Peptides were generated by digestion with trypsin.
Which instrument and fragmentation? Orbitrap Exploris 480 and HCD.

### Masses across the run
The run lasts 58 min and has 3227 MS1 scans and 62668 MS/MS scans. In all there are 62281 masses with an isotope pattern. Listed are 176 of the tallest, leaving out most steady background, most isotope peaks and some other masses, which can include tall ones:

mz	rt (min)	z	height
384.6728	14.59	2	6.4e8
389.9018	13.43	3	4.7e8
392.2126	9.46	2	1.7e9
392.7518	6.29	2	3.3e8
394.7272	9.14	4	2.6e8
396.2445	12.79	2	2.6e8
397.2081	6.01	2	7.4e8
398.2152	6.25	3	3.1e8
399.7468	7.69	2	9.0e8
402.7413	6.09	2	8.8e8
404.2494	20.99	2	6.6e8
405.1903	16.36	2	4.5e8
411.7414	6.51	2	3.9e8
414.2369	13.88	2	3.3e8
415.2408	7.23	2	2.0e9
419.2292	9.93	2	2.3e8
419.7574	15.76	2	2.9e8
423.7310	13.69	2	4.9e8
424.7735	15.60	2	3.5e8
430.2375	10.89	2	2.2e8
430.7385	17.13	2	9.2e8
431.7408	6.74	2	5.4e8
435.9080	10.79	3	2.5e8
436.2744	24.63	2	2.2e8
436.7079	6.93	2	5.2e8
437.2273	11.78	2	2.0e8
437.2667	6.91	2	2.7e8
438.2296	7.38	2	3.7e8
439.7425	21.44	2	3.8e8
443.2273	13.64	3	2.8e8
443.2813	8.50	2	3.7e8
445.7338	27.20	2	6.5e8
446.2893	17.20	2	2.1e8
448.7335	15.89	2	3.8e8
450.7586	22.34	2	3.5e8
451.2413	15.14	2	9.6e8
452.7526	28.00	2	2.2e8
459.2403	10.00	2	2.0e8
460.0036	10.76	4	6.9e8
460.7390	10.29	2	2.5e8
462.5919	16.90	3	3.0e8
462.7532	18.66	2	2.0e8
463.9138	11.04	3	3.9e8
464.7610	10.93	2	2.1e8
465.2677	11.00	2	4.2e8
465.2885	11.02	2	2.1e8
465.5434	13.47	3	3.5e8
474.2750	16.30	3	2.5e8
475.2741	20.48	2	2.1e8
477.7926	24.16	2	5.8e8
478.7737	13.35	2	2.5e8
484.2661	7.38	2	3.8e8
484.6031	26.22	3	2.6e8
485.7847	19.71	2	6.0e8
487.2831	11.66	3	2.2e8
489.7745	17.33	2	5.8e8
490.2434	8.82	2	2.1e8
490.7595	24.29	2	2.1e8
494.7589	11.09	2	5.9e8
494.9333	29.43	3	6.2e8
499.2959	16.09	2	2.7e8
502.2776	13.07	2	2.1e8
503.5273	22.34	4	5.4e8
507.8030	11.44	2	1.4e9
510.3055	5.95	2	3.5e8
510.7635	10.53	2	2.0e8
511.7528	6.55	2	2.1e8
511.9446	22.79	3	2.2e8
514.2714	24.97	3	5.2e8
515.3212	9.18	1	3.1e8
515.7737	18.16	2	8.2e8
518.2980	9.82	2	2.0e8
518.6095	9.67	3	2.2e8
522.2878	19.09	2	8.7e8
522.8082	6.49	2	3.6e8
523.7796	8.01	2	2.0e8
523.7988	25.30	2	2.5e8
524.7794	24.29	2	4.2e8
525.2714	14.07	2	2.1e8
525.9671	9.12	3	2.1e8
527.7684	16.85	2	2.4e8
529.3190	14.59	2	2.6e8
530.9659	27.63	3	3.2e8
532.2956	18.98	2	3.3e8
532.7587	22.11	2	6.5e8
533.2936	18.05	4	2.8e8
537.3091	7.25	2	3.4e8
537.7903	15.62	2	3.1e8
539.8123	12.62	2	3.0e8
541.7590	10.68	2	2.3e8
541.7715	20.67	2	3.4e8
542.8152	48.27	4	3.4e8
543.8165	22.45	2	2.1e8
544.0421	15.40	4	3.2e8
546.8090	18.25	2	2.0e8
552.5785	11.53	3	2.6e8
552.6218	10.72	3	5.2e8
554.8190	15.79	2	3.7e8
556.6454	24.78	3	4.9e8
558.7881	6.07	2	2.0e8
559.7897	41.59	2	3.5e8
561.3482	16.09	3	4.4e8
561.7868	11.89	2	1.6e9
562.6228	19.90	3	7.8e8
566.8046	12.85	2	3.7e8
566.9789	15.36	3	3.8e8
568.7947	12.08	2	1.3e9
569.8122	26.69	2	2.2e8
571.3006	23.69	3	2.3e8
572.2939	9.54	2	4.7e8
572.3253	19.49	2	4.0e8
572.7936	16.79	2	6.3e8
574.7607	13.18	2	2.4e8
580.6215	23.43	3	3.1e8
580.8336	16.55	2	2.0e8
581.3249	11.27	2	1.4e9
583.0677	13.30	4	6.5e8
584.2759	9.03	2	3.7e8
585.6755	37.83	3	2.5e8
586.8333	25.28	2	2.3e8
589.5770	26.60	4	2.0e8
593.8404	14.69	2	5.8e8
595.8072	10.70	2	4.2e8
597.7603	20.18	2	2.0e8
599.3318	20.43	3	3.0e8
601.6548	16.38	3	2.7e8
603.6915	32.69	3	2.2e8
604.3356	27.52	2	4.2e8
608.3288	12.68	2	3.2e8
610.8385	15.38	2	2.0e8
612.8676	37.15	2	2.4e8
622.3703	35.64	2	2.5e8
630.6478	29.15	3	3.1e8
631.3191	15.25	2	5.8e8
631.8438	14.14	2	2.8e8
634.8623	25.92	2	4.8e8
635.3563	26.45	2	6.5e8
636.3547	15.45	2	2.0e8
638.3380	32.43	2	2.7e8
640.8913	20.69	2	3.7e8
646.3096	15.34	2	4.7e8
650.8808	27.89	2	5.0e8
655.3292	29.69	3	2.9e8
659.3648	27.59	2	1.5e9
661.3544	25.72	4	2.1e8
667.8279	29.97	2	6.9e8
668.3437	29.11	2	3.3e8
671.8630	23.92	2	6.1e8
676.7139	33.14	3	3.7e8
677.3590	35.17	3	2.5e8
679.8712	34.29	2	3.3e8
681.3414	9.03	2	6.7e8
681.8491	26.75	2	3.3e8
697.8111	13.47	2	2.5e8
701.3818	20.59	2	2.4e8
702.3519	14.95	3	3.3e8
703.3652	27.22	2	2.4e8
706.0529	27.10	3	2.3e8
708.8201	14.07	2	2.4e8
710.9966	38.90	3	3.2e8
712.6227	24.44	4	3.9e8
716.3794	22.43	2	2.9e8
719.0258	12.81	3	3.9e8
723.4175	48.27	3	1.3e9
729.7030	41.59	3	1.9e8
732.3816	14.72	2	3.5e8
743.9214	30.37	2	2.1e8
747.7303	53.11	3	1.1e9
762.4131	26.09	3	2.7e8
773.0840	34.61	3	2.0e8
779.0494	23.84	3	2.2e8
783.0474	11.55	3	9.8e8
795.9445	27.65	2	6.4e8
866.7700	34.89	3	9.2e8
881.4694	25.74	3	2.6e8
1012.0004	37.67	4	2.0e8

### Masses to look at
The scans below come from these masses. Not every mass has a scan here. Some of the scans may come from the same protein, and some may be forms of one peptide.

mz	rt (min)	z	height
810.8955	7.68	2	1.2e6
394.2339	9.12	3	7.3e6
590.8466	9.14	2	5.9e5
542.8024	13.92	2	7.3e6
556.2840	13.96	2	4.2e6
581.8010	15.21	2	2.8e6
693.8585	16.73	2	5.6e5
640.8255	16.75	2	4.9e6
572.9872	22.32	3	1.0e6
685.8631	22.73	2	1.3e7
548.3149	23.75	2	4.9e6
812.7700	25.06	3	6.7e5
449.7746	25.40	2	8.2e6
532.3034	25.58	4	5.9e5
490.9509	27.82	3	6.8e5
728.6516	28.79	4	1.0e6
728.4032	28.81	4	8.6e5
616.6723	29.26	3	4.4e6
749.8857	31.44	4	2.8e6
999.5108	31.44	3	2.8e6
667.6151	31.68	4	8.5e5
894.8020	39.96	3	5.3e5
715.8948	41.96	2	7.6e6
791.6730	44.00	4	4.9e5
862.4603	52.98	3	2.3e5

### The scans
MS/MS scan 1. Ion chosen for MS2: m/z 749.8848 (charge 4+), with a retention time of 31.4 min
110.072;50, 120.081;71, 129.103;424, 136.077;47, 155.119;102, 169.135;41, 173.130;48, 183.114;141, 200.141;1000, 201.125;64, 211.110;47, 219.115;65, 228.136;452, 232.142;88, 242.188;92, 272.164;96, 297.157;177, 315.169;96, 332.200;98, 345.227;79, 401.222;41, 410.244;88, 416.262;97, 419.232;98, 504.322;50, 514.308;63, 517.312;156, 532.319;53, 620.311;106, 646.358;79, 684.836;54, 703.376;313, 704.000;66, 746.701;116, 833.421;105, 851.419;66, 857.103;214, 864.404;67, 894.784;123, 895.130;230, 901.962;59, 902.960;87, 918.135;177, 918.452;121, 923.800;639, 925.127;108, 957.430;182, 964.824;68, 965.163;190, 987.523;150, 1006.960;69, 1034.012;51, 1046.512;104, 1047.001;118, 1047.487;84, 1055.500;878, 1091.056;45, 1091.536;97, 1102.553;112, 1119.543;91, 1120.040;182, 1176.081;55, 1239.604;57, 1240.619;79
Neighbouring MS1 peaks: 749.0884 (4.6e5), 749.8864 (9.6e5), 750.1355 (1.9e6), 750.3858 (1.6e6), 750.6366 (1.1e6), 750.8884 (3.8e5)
Possible identities:
1) NLSLAFLKPVGETEEEHDGNIGETAIGR: almost certain
Explained peaks: [(232.142, "y2"), (345.227, "y3"), (416.262, "y4"), (517.312, "y5"), (703.376, "y7"), (987.523, "y10"), (1102.553, "y11"), (1239.604, "y12"), (620.311, "y12++"), (684.836, "y13++"), (864.404, "y16++"), (957.430, "y18++"), (1006.960, "y19++"), (1055.500, "y20++"), (704.000, "y20+++"), (1119.543, "y21++"), (746.701, "y21+++"), (833.421, "y23+++"), (857.103, "y24+++"), (894.784, "y25+++"), (923.800, "y26+++"), (228.136, "b2"), (315.169, "b3"), (646.358, "b6"), (1034.012, "b19++"), (1176.081, "b22++"), (1240.619, "b23++"), (1047.001, "y20-NH3++"), (211.110, "b2-NH3"), (297.157, "b3-H2O"), (410.244, "b4-H2O"), (200.141, "a2"), (173.130, "internal-LS-CO"), (183.114, "internal-LS-H2O"), (201.125, "internal-LS"), (219.115, "internal-AF"), (242.188, "internal-LK"), (272.164, "internal-SLA"), (332.200, "internal-LAF"), (419.232, "internal-SLAF"), (110.072, "immonium H"), (120.081, "immonium F"), (1120.040, "y21++ isotope")]

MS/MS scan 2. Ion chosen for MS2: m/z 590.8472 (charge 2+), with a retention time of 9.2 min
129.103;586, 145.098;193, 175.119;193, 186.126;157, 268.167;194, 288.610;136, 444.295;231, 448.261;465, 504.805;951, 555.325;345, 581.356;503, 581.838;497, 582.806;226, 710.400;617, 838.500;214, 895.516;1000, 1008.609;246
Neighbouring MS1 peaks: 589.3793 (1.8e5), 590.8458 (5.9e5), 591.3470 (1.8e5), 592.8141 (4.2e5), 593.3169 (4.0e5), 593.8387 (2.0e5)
Possible identities:
1) ATLGKEHLGVR: almost certain
Explained peaks: [(175.119, "y1"), (444.295, "y4"), (581.356, "y5"), (710.400, "y6"), (838.500, "y7"), (895.516, "y8"), (448.261, "y8++"), (1008.609, "y9"), (504.805, "y9++"), (555.325, "y10++"), (268.167, "b3-H2O"), (145.098, "a2"), (581.838, "parent-H2O++"), (186.126, "internal-GK")]

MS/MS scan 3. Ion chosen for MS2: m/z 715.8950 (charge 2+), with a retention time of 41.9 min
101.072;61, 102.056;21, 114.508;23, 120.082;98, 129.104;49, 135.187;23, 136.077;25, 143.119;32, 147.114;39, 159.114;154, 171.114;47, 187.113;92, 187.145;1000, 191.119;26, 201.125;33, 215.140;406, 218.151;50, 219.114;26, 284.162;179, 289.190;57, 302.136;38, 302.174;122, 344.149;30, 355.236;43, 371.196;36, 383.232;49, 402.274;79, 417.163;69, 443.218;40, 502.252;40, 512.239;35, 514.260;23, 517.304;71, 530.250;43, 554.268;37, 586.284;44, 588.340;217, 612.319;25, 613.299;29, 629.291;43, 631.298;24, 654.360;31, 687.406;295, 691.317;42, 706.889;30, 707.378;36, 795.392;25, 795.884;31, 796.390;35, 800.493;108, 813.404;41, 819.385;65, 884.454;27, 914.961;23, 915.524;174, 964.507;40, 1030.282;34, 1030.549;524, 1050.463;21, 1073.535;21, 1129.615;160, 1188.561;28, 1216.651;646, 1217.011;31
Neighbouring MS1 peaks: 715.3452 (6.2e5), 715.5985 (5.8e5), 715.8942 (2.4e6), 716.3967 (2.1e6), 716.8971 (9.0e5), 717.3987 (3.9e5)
Possible identities:
1) TLSVDDIVADLAAK: almost certain
Explained peaks: [(147.114, "y1"), (218.151, "y2"), (289.190, "y3"), (402.274, "y4"), (517.304, "y5"), (588.340, "y6"), (687.406, "y7"), (800.493, "y8"), (915.524, "y9"), (1030.549, "y10"), (1129.615, "y11"), (1216.651, "y12"), (215.140, "b2"), (302.174, "b3"), (631.298, "b6"), (129.104, "y1-H2O"), (201.125, "y2-NH3"), (284.162, "b3-H2O"), (383.232, "b4-H2O"), (187.145, "a2"), (706.889, "parent-H2O++"), (707.378, "parent-NH3++"), (143.119, "internal-VA-CO"), (171.114, "internal-VA"), (302.136, "internal-SVD"), (344.149, "internal-DDI"), (371.196, "internal-ADLA"), (417.163, "internal-SVDD"), (443.218, "internal-VDDI")]

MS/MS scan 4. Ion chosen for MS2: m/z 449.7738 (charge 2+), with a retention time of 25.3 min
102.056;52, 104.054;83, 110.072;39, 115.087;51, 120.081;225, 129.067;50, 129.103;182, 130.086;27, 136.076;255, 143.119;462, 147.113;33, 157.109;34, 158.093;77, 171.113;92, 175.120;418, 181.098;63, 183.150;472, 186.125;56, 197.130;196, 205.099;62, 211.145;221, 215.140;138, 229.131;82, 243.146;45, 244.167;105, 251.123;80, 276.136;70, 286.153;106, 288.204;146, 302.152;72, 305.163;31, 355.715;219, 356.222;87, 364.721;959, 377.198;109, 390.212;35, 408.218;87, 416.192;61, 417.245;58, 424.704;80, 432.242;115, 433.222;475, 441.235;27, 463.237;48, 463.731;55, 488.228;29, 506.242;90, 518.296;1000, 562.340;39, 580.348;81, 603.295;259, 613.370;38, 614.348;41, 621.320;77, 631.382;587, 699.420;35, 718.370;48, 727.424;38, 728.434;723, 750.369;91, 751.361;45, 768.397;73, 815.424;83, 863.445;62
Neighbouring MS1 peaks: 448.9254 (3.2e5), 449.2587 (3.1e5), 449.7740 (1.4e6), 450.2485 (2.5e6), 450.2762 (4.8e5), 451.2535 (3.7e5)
Possible identities:
1) GLPLTELR: almost certain
Explained peaks: [(175.120, "y1"), (288.204, "y2"), (417.245, "y3"), (518.296, "y4"), (631.382, "y5"), (728.434, "y6"), (364.721, "y6++"), (171.113, "b2"), (157.109, "y1-H2O"), (158.093, "y1-NH3"), (613.370, "y5-H2O"), (614.348, "y5-NH3"), (355.715, "y6-H2O++"), (143.119, "a2"), (183.150, "internal-LP-CO"), (197.130, "internal-LT-H2O"), (211.145, "internal-LP"), (215.140, "internal-LT"), (441.235, "internal-PLTE"), (102.056, "immonium E")]

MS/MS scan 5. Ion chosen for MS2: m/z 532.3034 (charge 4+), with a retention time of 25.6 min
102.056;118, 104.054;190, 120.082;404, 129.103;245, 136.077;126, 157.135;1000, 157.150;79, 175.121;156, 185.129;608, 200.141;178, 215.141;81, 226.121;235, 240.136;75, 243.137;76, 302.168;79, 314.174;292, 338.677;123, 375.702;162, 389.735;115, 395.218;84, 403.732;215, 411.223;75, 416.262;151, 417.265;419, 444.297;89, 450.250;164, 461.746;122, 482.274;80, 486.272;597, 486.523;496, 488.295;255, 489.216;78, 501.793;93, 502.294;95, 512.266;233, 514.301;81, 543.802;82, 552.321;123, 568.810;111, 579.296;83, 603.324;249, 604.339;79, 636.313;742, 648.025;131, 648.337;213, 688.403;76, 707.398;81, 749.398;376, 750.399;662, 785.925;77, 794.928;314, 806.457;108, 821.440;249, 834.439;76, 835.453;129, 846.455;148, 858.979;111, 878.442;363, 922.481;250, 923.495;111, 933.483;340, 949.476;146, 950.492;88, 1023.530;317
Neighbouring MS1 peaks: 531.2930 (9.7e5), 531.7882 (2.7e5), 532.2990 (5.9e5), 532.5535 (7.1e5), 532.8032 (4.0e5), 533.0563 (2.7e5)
Possible identities:
1) ALPQKPGANLLTTAFDANKR: almost certain
Explained peaks: [(175.121, "y1"), (417.265, "y3"), (488.295, "y4"), (603.324, "y5"), (302.168, "y5++"), (750.399, "y6"), (375.702, "y6++"), (821.440, "y7"), (411.223, "y7++"), (922.481, "y8"), (461.746, "y8++"), (1023.530, "y9"), (512.266, "y9++"), (568.810, "y10++"), (794.928, "y15++"), (858.979, "y16++"), (648.025, "y18+++"), (486.272, "y18++++"), (185.129, "b2"), (785.925, "y15-H2O++"), (846.455, "b17-H2O++"), (157.135, "a2"), (215.141, "internal-LT"), (226.121, "internal-PQ"), (120.082, "immonium F"), (486.523, "y18++++ isotope")]

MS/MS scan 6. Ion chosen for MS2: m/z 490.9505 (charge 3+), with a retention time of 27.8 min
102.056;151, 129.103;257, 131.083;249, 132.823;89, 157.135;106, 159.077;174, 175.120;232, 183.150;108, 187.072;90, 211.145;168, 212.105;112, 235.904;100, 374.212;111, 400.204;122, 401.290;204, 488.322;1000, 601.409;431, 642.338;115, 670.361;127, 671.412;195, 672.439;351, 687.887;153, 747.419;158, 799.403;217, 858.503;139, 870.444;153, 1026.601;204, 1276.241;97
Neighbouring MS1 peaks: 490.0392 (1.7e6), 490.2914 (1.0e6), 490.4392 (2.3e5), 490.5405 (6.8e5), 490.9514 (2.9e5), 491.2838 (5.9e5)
Possible identities:
1) ASGKTPAGEALSLLR: almost certain
Explained peaks: [(175.120, "y1"), (401.290, "y3"), (488.322, "y4"), (601.409, "y5"), (672.439, "y6"), (858.503, "y8"), (1026.601, "y10"), (159.077, "b2"), (670.361, "b8"), (799.403, "b9"), (400.204, "b9++"), (870.444, "b10"), (131.083, "a2"), (187.072, "internal-GE"), (102.056, "immonium E")]

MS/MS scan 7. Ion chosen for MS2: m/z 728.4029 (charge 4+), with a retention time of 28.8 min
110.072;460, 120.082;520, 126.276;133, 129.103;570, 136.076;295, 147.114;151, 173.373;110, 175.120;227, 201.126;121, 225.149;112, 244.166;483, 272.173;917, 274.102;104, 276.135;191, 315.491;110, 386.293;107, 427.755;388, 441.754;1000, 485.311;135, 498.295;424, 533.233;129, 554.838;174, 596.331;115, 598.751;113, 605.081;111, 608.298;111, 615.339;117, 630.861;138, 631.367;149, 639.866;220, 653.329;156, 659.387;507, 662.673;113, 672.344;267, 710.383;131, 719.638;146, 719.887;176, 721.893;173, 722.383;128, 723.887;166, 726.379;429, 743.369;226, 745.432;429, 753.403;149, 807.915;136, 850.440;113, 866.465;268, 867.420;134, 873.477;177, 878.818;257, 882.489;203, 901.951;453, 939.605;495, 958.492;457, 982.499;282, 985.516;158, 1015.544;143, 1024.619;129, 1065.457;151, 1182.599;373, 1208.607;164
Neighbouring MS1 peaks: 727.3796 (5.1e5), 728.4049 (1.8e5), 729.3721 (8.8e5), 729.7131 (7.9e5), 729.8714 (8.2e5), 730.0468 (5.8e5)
Possible identities:
1) SRFIQLHILTSYPAANLNRDDLGAPK: highly likely
Explained peaks: [(147.114, "y1"), (244.166, "y2"), (485.311, "y5"), (985.516, "y9"), (726.379, "y14++"), (807.915, "y15++"), (901.951, "y17++"), (958.492, "y18++"), (745.432, "b6"), (882.489, "b7"), (441.754, "b7++"), (498.295, "b8++"), (554.838, "b9++"), (129.103, "y1-H2O"), (639.866, "b11-H2O++"), (721.893, "b12-NH3++"), (723.887, "parent-H2O++++"), (110.072, "immonium H"), (120.082, "immonium F"), (136.076, "immonium Y")]

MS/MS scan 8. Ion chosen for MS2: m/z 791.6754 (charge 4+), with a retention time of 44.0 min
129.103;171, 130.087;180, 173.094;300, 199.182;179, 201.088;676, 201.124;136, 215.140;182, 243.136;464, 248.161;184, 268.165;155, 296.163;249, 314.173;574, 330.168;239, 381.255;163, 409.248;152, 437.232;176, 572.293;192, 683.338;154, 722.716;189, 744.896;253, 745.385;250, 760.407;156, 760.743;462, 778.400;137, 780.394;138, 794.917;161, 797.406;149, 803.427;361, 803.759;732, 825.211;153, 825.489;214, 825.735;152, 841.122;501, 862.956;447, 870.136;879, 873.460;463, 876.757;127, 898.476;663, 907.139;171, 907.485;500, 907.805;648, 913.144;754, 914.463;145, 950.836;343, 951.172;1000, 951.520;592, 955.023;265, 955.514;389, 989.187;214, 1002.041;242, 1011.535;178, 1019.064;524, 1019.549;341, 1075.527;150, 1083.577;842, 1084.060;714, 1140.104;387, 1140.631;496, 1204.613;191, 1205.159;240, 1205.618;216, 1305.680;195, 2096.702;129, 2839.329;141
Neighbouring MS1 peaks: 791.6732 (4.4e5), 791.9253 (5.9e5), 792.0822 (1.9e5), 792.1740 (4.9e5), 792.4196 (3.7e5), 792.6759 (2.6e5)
Possible identities:
1) EALLESLEIEQLAHVSQEERQAVAELTK: highly likely
Explained peaks: [(248.161, "y2"), (744.896, "y13++"), (862.956, "y15++"), (898.476, "y16++"), (955.023, "y17++"), (1019.064, "y18++"), (1083.577, "y19++"), (722.716, "y19+++"), (1140.104, "y20++"), (760.407, "y20+++"), (1204.613, "y21++"), (803.427, "y21+++"), (841.122, "y22+++"), (870.136, "y23+++"), (913.144, "y24+++"), (950.836, "y25+++"), (201.088, "b2"), (314.173, "b3"), (129.103, "y1-H2O"), (130.087, "y1-NH3"), (296.163, "b3-H2O"), (409.248, "b4-H2O"), (780.394, "b14-NH3++"), (873.460, "b16-NH3++"), (173.094, "a2"), (201.124, "internal-SL"), (215.140, "internal-LT"), (243.136, "internal-LE"), (330.168, "internal-LES"), (803.759, "y21+++ isotope"), (951.172, "y25+++ isotope")]

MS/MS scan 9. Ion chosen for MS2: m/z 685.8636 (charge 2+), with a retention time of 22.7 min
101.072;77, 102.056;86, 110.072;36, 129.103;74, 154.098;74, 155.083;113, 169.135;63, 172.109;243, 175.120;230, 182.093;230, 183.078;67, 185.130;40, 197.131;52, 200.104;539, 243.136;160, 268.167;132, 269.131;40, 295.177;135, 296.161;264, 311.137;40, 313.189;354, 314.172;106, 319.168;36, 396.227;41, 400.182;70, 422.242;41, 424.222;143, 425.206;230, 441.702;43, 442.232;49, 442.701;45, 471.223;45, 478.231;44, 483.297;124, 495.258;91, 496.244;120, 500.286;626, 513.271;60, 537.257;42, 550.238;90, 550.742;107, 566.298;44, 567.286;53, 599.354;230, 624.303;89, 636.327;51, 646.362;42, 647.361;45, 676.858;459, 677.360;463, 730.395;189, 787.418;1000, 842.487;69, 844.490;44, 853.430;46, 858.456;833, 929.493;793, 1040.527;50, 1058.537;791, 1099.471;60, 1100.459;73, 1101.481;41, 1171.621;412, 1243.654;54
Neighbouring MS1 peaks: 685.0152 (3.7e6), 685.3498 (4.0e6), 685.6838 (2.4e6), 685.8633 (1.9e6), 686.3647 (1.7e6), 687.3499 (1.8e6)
Possible identities:
1) QAIEAAGMVPVER: almost certain
Explained peaks: [(175.120, "y1"), (500.286, "y4"), (599.354, "y5"), (730.395, "y6"), (787.418, "y7"), (858.456, "y8"), (929.493, "y9"), (1058.537, "y10"), (1171.621, "y11"), (200.104, "b2"), (313.189, "b3"), (442.232, "b4"), (513.271, "b5"), (1040.527, "y10-H2O"), (182.093, "b2-H2O"), (183.078, "b2-NH3"), (295.177, "b3-H2O"), (296.161, "b3-NH3"), (424.222, "b4-H2O"), (425.206, "b4-NH3"), (495.258, "b5-H2O"), (496.244, "b5-NH3"), (566.298, "b6-H2O"), (567.286, "b6-NH3"), (624.303, "b7-NH3"), (853.430, "b9-H2O"), (101.072, "a1"), (172.109, "a2"), (676.858, "parent-H2O++"), (169.135, "internal-VP-CO"), (185.130, "internal-AI"), (197.131, "internal-VP"), (243.136, "internal-IE"), (314.172, "internal-AIE"), (102.056, "immonium E"), (677.360, "parent-H2O++ isotope")]
Further peaks fit a co-eluting peptide: RQHDVMDTDLPVYPPAAK (3+), giving y5 483.297, b4 537.257, b5 636.327, y6 646.362, y8 842.487

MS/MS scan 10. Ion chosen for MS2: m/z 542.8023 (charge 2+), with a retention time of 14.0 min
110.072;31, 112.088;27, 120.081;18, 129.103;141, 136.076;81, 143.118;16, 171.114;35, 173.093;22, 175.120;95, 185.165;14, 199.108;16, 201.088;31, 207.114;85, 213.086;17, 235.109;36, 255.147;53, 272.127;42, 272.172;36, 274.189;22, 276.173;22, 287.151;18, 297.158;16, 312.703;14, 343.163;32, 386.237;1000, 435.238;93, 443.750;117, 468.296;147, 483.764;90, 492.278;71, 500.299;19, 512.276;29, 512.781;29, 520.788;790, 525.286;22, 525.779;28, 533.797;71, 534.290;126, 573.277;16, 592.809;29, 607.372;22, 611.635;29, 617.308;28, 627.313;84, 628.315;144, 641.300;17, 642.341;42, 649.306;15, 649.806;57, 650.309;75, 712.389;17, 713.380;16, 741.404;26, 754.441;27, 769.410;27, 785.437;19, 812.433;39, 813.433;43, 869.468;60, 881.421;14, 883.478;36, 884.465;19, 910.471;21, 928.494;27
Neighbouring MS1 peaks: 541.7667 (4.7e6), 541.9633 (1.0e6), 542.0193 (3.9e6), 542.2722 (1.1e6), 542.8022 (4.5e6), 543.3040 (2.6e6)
Possible identities:
1) TPDFRPVPR: almost certain
Explained peaks: [(175.120, "y1"), (272.172, "y2"), (468.296, "y4"), (312.703, "y5++"), (386.237, "y6++"), (443.750, "y7++"), (492.278, "y8++"), (199.108, "b2"), (617.308, "b5"), (813.433, "b7"), (255.147, "y2-NH3"), (607.372, "y5-NH3"), (754.441, "y6-NH3"), (869.468, "y7-NH3"), (435.238, "y7-NH3++"), (483.764, "y8-NH3++"), (171.114, "a2"), (785.437, "a7"), (533.797, "parent-H2O++"), (534.290, "parent-NH3++"), (213.086, "internal-PD"), (500.299, "internal-FRPV"), (112.088, "immonium R-NH3"), (120.081, "immonium F")]

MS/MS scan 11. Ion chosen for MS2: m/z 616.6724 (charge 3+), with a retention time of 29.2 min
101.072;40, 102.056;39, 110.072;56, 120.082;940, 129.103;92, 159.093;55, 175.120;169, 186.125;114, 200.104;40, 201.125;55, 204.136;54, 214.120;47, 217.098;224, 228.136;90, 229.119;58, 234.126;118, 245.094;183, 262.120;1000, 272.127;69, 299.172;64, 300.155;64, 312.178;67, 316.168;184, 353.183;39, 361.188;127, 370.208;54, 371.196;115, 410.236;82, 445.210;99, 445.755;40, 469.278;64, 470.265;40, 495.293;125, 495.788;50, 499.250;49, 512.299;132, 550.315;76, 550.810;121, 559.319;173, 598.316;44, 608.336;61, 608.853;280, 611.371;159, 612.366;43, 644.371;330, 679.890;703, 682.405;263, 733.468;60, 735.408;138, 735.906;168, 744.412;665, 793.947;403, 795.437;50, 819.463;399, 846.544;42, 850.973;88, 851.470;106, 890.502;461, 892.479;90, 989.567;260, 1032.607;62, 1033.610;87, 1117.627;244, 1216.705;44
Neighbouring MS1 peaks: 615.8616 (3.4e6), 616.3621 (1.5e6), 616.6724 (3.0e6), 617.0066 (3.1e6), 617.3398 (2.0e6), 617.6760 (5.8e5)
Possible identities:
1) FNVEAAVQVAHAVTVHR: almost certain
Explained peaks: [(175.120, "y1"), (312.178, "y2"), (512.299, "y4"), (611.371, "y5"), (682.405, "y6"), (819.463, "y7"), (410.236, "y7++"), (890.502, "y8"), (445.755, "y8++"), (989.567, "y9"), (495.293, "y9++"), (1117.627, "y10"), (559.319, "y10++"), (1216.705, "y11"), (608.853, "y11++"), (644.371, "y12++"), (679.890, "y13++"), (744.412, "y14++"), (793.947, "y15++"), (850.973, "y16++"), (262.120, "b2"), (361.188, "b3"), (550.315, "y10-H2O++"), (550.810, "y10-NH3++"), (735.408, "y14-H2O++"), (735.906, "y14-NH3++"), (245.094, "b2-NH3"), (234.126, "a2"), (186.125, "internal-NV-CO"), (201.125, "internal-VT"), (214.120, "internal-NV"), (228.136, "internal-VQ"), (229.119, "internal-VE"), (272.127, "internal-EAA"), (299.172, "internal-AVQ"), (300.155, "internal-VEA"), (370.208, "internal-AAVQ"), (371.196, "internal-VEAA"), (101.072, "immonium Q"), (102.056, "immonium E"), (110.072, "immonium H"), (120.082, "immonium F"), (851.470, "y16++ isotope")]

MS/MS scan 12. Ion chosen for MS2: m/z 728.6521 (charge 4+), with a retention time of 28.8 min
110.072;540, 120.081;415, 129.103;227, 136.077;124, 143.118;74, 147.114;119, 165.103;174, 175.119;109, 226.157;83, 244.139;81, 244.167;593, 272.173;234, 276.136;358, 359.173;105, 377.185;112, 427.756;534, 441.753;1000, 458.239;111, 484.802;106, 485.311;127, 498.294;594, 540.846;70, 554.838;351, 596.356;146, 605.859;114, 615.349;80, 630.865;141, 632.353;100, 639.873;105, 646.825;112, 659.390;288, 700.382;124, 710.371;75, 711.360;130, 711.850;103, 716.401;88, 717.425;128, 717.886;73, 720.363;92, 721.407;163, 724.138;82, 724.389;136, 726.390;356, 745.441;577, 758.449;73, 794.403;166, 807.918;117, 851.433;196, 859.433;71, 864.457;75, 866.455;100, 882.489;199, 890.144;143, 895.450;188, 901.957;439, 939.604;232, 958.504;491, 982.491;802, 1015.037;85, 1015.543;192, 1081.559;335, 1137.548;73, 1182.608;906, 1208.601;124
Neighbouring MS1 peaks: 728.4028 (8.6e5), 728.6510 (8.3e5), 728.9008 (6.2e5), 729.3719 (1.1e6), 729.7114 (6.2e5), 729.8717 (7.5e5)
Possible identities:
1) SRFIQLHILTSYPAANLNRDDLGAPK via the M+1 peak: highly likely
Explained peaks: [(147.114, "y1"), (244.167, "y2"), (485.311, "y5"), (726.390, "y14++"), (807.918, "y15++"), (851.433, "y16++"), (901.957, "y17++"), (958.504, "y18++"), (1015.037, "y19++"), (244.139, "b2"), (632.353, "b5"), (745.441, "b6"), (882.489, "b7"), (441.753, "b7++"), (498.294, "b8++"), (554.838, "b9++"), (129.103, "y1-H2O"), (226.157, "y2-H2O"), (1081.559, "y10-NH3"), (596.356, "b10-H2O++"), (639.873, "b11-H2O++"), (721.407, "b12-H2O++"), (724.138, "parent-NH3++++"), (110.072, "immonium H"), (120.081, "immonium F"), (136.077, "immonium Y"), (724.389, "parent-NH3++++ isotope"), (1015.543, "y19++ isotope")]

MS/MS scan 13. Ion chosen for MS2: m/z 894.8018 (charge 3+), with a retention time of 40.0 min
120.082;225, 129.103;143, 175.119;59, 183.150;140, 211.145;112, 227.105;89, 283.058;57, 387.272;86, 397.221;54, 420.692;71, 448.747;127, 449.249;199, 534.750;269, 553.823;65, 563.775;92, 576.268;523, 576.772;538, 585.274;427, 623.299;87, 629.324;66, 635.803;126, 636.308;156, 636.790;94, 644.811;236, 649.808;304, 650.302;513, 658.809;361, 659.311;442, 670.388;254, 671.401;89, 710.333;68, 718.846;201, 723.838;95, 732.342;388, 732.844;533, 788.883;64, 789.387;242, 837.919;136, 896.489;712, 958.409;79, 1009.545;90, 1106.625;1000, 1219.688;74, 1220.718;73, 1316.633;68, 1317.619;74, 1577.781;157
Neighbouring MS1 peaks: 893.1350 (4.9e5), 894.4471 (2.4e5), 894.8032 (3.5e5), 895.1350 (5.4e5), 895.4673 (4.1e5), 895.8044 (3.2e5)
Possible identities:
1) RPNGYHDIDTFFLPLPEPADVLR: highly likely
Explained peaks: [(175.119, "y1"), (387.272, "y3"), (670.388, "y6"), (896.489, "y8"), (448.747, "y8++"), (1106.625, "y10"), (553.823, "y10++"), (420.692, "b7++"), (534.750, "b9++"), (585.274, "b10++"), (658.809, "b11++"), (732.342, "b12++"), (788.883, "b13++"), (576.268, "b10-H2O++"), (649.808, "b11-H2O++"), (650.302, "b11-NH3++"), (723.838, "b12-NH3++"), (183.150, "internal-LP-CO"), (211.145, "internal-LP"), (227.105, "internal-PE"), (120.082, "immonium F"), (576.772, "b10-H2O++ isotope"), (659.311, "b11++ isotope"), (732.844, "b12++ isotope")]

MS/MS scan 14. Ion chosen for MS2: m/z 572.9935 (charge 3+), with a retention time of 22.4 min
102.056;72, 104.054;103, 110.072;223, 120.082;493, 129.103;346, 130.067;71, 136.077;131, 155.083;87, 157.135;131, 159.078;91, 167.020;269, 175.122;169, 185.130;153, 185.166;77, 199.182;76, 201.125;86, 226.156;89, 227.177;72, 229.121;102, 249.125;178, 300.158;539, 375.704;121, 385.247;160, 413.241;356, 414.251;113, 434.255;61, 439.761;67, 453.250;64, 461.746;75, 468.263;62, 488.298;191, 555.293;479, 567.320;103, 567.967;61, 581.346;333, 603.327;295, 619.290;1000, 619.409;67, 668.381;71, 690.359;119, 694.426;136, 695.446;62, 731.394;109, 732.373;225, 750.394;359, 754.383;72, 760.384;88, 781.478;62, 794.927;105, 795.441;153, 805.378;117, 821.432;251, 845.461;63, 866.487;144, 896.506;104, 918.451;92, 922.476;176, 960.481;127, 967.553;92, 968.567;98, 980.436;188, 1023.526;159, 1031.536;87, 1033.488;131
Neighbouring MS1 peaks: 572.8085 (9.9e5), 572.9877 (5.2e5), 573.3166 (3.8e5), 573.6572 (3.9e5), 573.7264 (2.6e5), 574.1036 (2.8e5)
Against scan 5, this peptide measures about 409.23 Da lighter. Recurring here: scan 5's y5, y6, y6++, y7, y8, y8++, y9 and y15++.
Possible identities:
1) KPGANLLTTAFDANKR: highly likely
Explained peaks: [(175.122, "y1"), (488.298, "y4"), (603.327, "y5"), (750.394, "y6"), (375.704, "y6++"), (821.432, "y7"), (922.476, "y8"), (461.746, "y8++"), (1023.526, "y9"), (794.927, "y15++"), (226.156, "b2"), (468.263, "b5"), (581.346, "b6"), (694.426, "b7"), (896.506, "b9"), (967.553, "b10"), (732.373, "y6-H2O"), (439.761, "b9-H2O++"), (567.320, "parent-NH3+++"), (453.250, "internal-PGANL"), (120.082, "immonium F")]

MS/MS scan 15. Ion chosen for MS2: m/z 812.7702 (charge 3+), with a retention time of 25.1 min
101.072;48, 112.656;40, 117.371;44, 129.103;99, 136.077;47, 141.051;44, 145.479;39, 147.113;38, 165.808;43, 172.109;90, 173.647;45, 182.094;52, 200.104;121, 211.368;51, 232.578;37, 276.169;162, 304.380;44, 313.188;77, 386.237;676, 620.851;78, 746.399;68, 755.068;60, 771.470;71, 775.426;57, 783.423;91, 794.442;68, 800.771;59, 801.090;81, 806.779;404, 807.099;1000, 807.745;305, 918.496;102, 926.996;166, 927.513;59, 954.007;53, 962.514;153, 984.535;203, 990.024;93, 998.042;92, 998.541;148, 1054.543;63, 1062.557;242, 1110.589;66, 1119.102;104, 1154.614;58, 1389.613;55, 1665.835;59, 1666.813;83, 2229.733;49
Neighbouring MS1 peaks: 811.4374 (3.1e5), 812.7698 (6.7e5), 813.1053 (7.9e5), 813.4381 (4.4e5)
Possible identities:
1) QAIEAAGMVPVERTPDFRPVPR: highly likely
Explained peaks: [(771.470, "y6"), (386.237, "y6++"), (620.851, "y10++"), (783.423, "y13++"), (926.996, "y16++"), (962.514, "y17++"), (998.042, "y18++"), (1062.557, "y19++"), (1119.102, "y20++"), (746.399, "y20+++"), (1154.614, "y21++"), (200.104, "b2"), (313.188, "b3"), (1665.835, "b16"), (918.496, "y16-NH3++"), (954.007, "y17-NH3++"), (1110.589, "y20-NH3++"), (182.094, "b2-H2O"), (101.072, "a1"), (172.109, "a2"), (807.099, "parent-NH3+++"), (998.541, "y18++ isotope")]

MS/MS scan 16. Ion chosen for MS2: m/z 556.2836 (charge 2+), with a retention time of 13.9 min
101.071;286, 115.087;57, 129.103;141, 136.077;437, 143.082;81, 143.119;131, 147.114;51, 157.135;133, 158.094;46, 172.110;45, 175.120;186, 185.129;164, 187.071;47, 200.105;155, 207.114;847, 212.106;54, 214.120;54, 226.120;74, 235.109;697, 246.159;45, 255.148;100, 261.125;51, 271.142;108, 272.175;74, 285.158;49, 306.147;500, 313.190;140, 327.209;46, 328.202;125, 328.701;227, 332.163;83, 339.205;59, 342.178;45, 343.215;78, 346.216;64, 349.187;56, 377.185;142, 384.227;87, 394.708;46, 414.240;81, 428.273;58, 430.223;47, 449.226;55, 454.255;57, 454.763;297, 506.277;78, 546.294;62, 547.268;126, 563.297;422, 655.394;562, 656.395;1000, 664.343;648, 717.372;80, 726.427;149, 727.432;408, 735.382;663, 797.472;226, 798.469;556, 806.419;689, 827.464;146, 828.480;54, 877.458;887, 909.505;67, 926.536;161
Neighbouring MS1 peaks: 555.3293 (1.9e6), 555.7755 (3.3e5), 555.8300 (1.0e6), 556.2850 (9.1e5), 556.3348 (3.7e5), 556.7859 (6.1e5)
Possible identities:
1) AYAAATGYAPR: almost certain
Explained peaks: [(175.120, "y1"), (272.175, "y2"), (343.215, "y3"), (506.277, "y4"), (563.297, "y5"), (664.343, "y6"), (735.382, "y7"), (806.419, "y8"), (877.458, "y9"), (235.109, "b2"), (306.147, "b3"), (377.185, "b4"), (158.094, "y1-NH3"), (255.148, "y2-NH3"), (717.372, "y7-H2O"), (394.708, "y8-H2O++"), (430.223, "y9-H2O++"), (207.114, "a2"), (349.187, "a4"), (115.087, "internal-AA-CO"), (143.082, "internal-AA"), (214.120, "internal-AAA"), (332.163, "internal-YAP"), (136.077, "immonium Y")]
Further peaks fit a co-eluting peptide: LAQAAPQLAAR (2+), giving b2 185.129, y2 246.159, b3 313.190, b4 384.227, y6 655.394, y7 726.427, y8 797.472

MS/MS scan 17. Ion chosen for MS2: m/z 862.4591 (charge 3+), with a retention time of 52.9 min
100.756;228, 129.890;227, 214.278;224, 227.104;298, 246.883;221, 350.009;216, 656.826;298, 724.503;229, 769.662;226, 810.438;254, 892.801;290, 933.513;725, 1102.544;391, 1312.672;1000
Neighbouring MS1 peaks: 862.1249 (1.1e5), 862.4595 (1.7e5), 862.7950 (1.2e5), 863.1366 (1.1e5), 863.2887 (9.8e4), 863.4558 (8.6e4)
Possible identities:
1) EIHIVGGLNPELPLEYYLDMLR via the M+1 peak: about even
Explained peaks: [(1102.544, "y8"), (1312.672, "y10"), (656.826, "y10++"), (933.513, "b9"), (227.104, "internal-PE")]

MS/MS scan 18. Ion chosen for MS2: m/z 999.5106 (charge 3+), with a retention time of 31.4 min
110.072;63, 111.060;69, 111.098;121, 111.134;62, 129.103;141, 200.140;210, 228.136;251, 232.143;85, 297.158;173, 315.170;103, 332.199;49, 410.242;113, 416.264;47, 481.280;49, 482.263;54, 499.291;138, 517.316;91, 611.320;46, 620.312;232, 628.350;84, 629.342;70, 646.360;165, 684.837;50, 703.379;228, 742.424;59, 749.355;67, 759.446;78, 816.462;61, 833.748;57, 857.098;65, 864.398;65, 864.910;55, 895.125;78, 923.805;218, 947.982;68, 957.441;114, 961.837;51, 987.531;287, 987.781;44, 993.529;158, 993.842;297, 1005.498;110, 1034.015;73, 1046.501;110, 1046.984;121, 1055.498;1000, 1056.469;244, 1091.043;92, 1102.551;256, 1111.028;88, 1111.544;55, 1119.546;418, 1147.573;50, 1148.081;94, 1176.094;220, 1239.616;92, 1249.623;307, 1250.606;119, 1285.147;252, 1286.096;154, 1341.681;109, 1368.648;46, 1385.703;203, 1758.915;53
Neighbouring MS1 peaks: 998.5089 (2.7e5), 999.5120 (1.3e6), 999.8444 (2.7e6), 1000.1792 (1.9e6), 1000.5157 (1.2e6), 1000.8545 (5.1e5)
Same neutral mass as scan 1, in a different charge state and at about the same time. Shared peaks include scan 1's y12, y12++, y13++, y16++, y18++, y20++, y21++ and y26+++.
Possible identities:
1) NLSLAFLKPVGETEEEHDGNIGETAIGR: almost certain
Explained peaks: [(232.143, "y2"), (416.264, "y4"), (517.316, "y5"), (703.379, "y7"), (816.462, "y8"), (987.531, "y10"), (1102.551, "y11"), (1239.616, "y12"), (620.312, "y12++"), (1368.648, "y13"), (684.837, "y13++"), (749.355, "y14++"), (864.398, "y16++"), (957.441, "y18++"), (1055.498, "y20++"), (1119.546, "y21++"), (1249.623, "y23++"), (1285.147, "y24++"), (1341.681, "y25++"), (923.805, "y26+++"), (228.136, "b2"), (315.170, "b3"), (499.291, "b5"), (646.360, "b6"), (759.446, "b7"), (947.982, "b17++"), (1005.498, "b18++"), (1034.015, "b19++"), (1091.043, "b20++"), (1147.573, "b21++"), (1176.094, "b22++"), (1046.501, "y20-H2O++"), (1046.984, "y20-NH3++"), (1111.028, "y21-NH3++"), (297.158, "b3-H2O"), (410.242, "b4-H2O"), (481.280, "b5-H2O"), (482.263, "b5-NH3"), (628.350, "b6-H2O"), (629.342, "b6-NH3"), (742.424, "b7-NH3"), (200.140, "a2"), (993.842, "parent-NH3+++"), (332.199, "internal-LAF"), (110.072, "immonium H"), (1148.081, "b21++ isotope")]

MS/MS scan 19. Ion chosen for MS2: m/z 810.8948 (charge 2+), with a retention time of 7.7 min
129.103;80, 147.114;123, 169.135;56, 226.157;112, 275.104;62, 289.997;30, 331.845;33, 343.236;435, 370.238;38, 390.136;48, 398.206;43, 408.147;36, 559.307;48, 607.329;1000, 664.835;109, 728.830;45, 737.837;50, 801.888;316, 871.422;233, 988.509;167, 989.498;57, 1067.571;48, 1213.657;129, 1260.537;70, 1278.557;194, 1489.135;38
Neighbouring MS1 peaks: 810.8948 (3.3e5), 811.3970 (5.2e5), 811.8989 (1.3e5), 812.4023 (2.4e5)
Possible identities:
1) EYDPKGDKETDPVK: highly likely
Explained peaks: [(147.114, "y1"), (343.236, "y3"), (559.307, "y5"), (988.509, "y9"), (1213.657, "y11"), (607.329, "y11++"), (664.835, "y12++"), (408.147, "b3"), (1278.557, "b11"), (737.837, "b13++"), (129.103, "y1-H2O"), (275.104, "b2-H2O"), (390.136, "b3-H2O"), (1260.537, "b11-H2O"), (728.830, "b13-H2O++"), (801.888, "parent-H2O++"), (226.157, "internal-PK"), (398.206, "internal-DPKG")]

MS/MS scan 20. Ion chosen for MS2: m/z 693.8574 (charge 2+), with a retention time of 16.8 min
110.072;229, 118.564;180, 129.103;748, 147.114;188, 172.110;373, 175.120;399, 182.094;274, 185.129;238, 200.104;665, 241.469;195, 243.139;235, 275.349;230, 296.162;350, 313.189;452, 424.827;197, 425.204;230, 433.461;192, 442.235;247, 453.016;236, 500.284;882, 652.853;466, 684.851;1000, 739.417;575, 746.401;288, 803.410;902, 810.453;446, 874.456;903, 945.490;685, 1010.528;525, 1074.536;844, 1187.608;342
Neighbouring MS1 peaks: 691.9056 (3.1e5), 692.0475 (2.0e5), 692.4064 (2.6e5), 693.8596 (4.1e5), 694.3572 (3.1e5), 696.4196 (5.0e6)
Against scan 9, this peptide measures about 15.99 Da heavier. Shared peaks include that scan's b2, b3, b4, y1 and y4. Shifted by that mass: that scan's y7 to 803.410, y8 to 874.456, y9 to 945.490, y10 to 1074.536, y11 to 1187.608.
Possible identities:
1) QAIEAAGM(ox)VPVER: almost certain
Explained peaks: [(175.120, "y1"), (500.284, "y4"), (746.401, "y6"), (803.410, "y7"), (874.456, "y8"), (945.490, "y9"), (1074.536, "y10"), (1187.608, "y11"), (200.104, "b2"), (313.189, "b3"), (442.235, "b4"), (739.417, "y7-CH4SO"), (810.453, "y8-CH4SO"), (1010.528, "y10-CH4SO"), (182.094, "b2-H2O"), (296.162, "b3-NH3"), (425.204, "b4-NH3"), (172.110, "a2"), (684.851, "parent-H2O++"), (185.129, "internal-AI")]

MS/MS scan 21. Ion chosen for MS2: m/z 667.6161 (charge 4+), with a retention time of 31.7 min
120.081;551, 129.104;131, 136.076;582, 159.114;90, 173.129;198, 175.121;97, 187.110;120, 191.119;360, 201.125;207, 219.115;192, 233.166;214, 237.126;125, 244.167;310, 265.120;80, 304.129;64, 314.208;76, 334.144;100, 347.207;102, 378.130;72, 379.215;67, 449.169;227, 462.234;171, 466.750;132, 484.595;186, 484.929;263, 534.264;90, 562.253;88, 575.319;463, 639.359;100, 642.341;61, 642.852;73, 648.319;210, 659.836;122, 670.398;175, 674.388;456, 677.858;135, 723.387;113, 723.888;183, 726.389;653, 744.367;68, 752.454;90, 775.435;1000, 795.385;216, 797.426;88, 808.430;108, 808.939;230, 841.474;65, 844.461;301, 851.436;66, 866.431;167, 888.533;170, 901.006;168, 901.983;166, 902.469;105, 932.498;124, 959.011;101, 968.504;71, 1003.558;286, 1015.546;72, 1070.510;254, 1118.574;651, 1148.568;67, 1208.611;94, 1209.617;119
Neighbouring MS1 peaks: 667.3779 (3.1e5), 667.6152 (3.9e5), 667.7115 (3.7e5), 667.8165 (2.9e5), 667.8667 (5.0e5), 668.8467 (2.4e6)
Possible identities:
1) FIQLHILTSYPAANLNRDDLGAPK: highly likely
Explained peaks: [(244.167, "y2"), (642.341, "y12++"), (677.858, "y13++"), (726.389, "y14++"), (484.595, "y14+++"), (851.436, "y16++"), (639.359, "b5"), (752.454, "b6"), (129.104, "y1-H2O"), (233.166, "a2"), (120.081, "immonium F"), (136.076, "immonium Y"), (484.929, "y14+++ isotope")]

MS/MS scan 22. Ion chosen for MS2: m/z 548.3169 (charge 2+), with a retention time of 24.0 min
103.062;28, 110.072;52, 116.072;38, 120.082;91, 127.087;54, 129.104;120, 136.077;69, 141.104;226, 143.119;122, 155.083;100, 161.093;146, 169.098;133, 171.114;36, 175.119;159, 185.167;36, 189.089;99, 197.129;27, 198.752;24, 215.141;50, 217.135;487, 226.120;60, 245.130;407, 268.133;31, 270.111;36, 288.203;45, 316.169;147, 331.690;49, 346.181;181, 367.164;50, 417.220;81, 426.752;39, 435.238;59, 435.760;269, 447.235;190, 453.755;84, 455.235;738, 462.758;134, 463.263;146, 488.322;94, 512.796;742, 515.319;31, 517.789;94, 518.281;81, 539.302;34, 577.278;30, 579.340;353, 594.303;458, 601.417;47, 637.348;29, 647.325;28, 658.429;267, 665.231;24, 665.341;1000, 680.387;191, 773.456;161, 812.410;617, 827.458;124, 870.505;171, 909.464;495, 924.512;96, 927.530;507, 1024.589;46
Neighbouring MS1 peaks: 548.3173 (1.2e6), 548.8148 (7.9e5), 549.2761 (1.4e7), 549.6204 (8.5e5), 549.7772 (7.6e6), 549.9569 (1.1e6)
Possible identities:
1) APGPDGLTVLR: almost certain
Explained peaks: [(175.119, "y1"), (288.203, "y2"), (488.322, "y4"), (658.429, "y6"), (773.456, "y7"), (870.505, "y8"), (435.760, "y8++"), (927.530, "y9"), (1024.589, "y10"), (512.796, "y10++"), (169.098, "b2"), (226.120, "b3"), (426.752, "y8-H2O++"), (141.104, "a2"), (270.111, "internal-GPD"), (367.164, "internal-PGPD")]
Further peaks fit a co-eluting peptide: TSPFAFTGNR (2+), giving b2 189.089, y4 447.235, y5 594.303, y6 665.341, y7 812.410, y8 909.464

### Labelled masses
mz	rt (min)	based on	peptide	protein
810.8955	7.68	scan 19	EYDPKGDKETDPVK	cas7e
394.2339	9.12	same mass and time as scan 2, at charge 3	ATLGKEHLGVR	cas7e
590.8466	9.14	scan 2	ATLGKEHLGVR	cas7e
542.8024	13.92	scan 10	TPDFRPVPR	mqnE
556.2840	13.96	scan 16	AYAAATGYAPR	ispE
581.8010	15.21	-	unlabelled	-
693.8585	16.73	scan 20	QAIEAAGM(ox)VPVER	mqnE
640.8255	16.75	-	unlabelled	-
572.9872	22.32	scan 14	KPGANLLTTAFDANKR	ispE
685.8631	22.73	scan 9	QAIEAAGMVPVER	mqnE
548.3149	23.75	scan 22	APGPDGLTVLR	mqnE
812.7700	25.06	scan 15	QAIEAAGMVPVERTPDFRPVPR	mqnE
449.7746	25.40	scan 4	GLPLTELR	mqnE
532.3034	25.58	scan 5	ALPQKPGANLLTTAFDANKR	ispE
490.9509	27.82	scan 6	ASGKTPAGEALSLLR	cas7e
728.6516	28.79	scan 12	SRFIQLHILTSYPAANLNRDDLGAPK via the M+1 peak	cas7e
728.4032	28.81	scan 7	SRFIQLHILTSYPAANLNRDDLGAPK	cas7e
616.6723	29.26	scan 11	FNVEAAVQVAHAVTVHR	cas7e
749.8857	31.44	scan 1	NLSLAFLKPVGETEEEHDGNIGETAIGR	cas7e
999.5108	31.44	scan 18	NLSLAFLKPVGETEEEHDGNIGETAIGR	cas7e
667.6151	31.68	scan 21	FIQLHILTSYPAANLNRDDLGAPK	cas7e
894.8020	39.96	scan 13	RPNGYHDIDTFFLPLPEPADVLR	ispE
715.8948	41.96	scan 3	TLSVDDIVADLAAK	mqnE
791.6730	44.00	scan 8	EALLESLEIEQLAHVSQEERQAVAELTK	cas7e
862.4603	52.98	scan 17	EIHIVGGLNPELPLEYYLDMLR via the M+1 peak (uncertain)	mqnE, if the peptide is right

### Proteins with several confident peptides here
- Scans 1, 2, 6, 7, 8, 11, 12, 18, 19 and 21: 8 peptides of Type I-E CRISPR-associated protein Cas7/Cse4/CasC (cas7e, A0A4P6HI18, Solidesulfovibrio carbinolicus). These scans cover residues 2-27, 56-66, 122-135, 138-165, 169-183, 204-220 and 319-346 of its 385 residues.
- Scans 3, 4, 9, 10, 15, 20 and 22: 6 peptides of Aminodeoxyfutalosine synthase (mqnE, A0A4V0YR60, Solidesulfovibrio carbinolicus). These scans cover residues 92-105, 267-277 and 335-364 of its 364 residues. Scan 17 may belong here too.
- Scans 5, 13, 14 and 16: 4 peptides of 4-diphosphocytidyl-2-C-methyl-D-erythritol kinase (ispE, A0A4P6HIM9, Solidesulfovibrio carbinolicus). These scans cover residues 29-51, 83-93 and 200-219 of its 296 residues.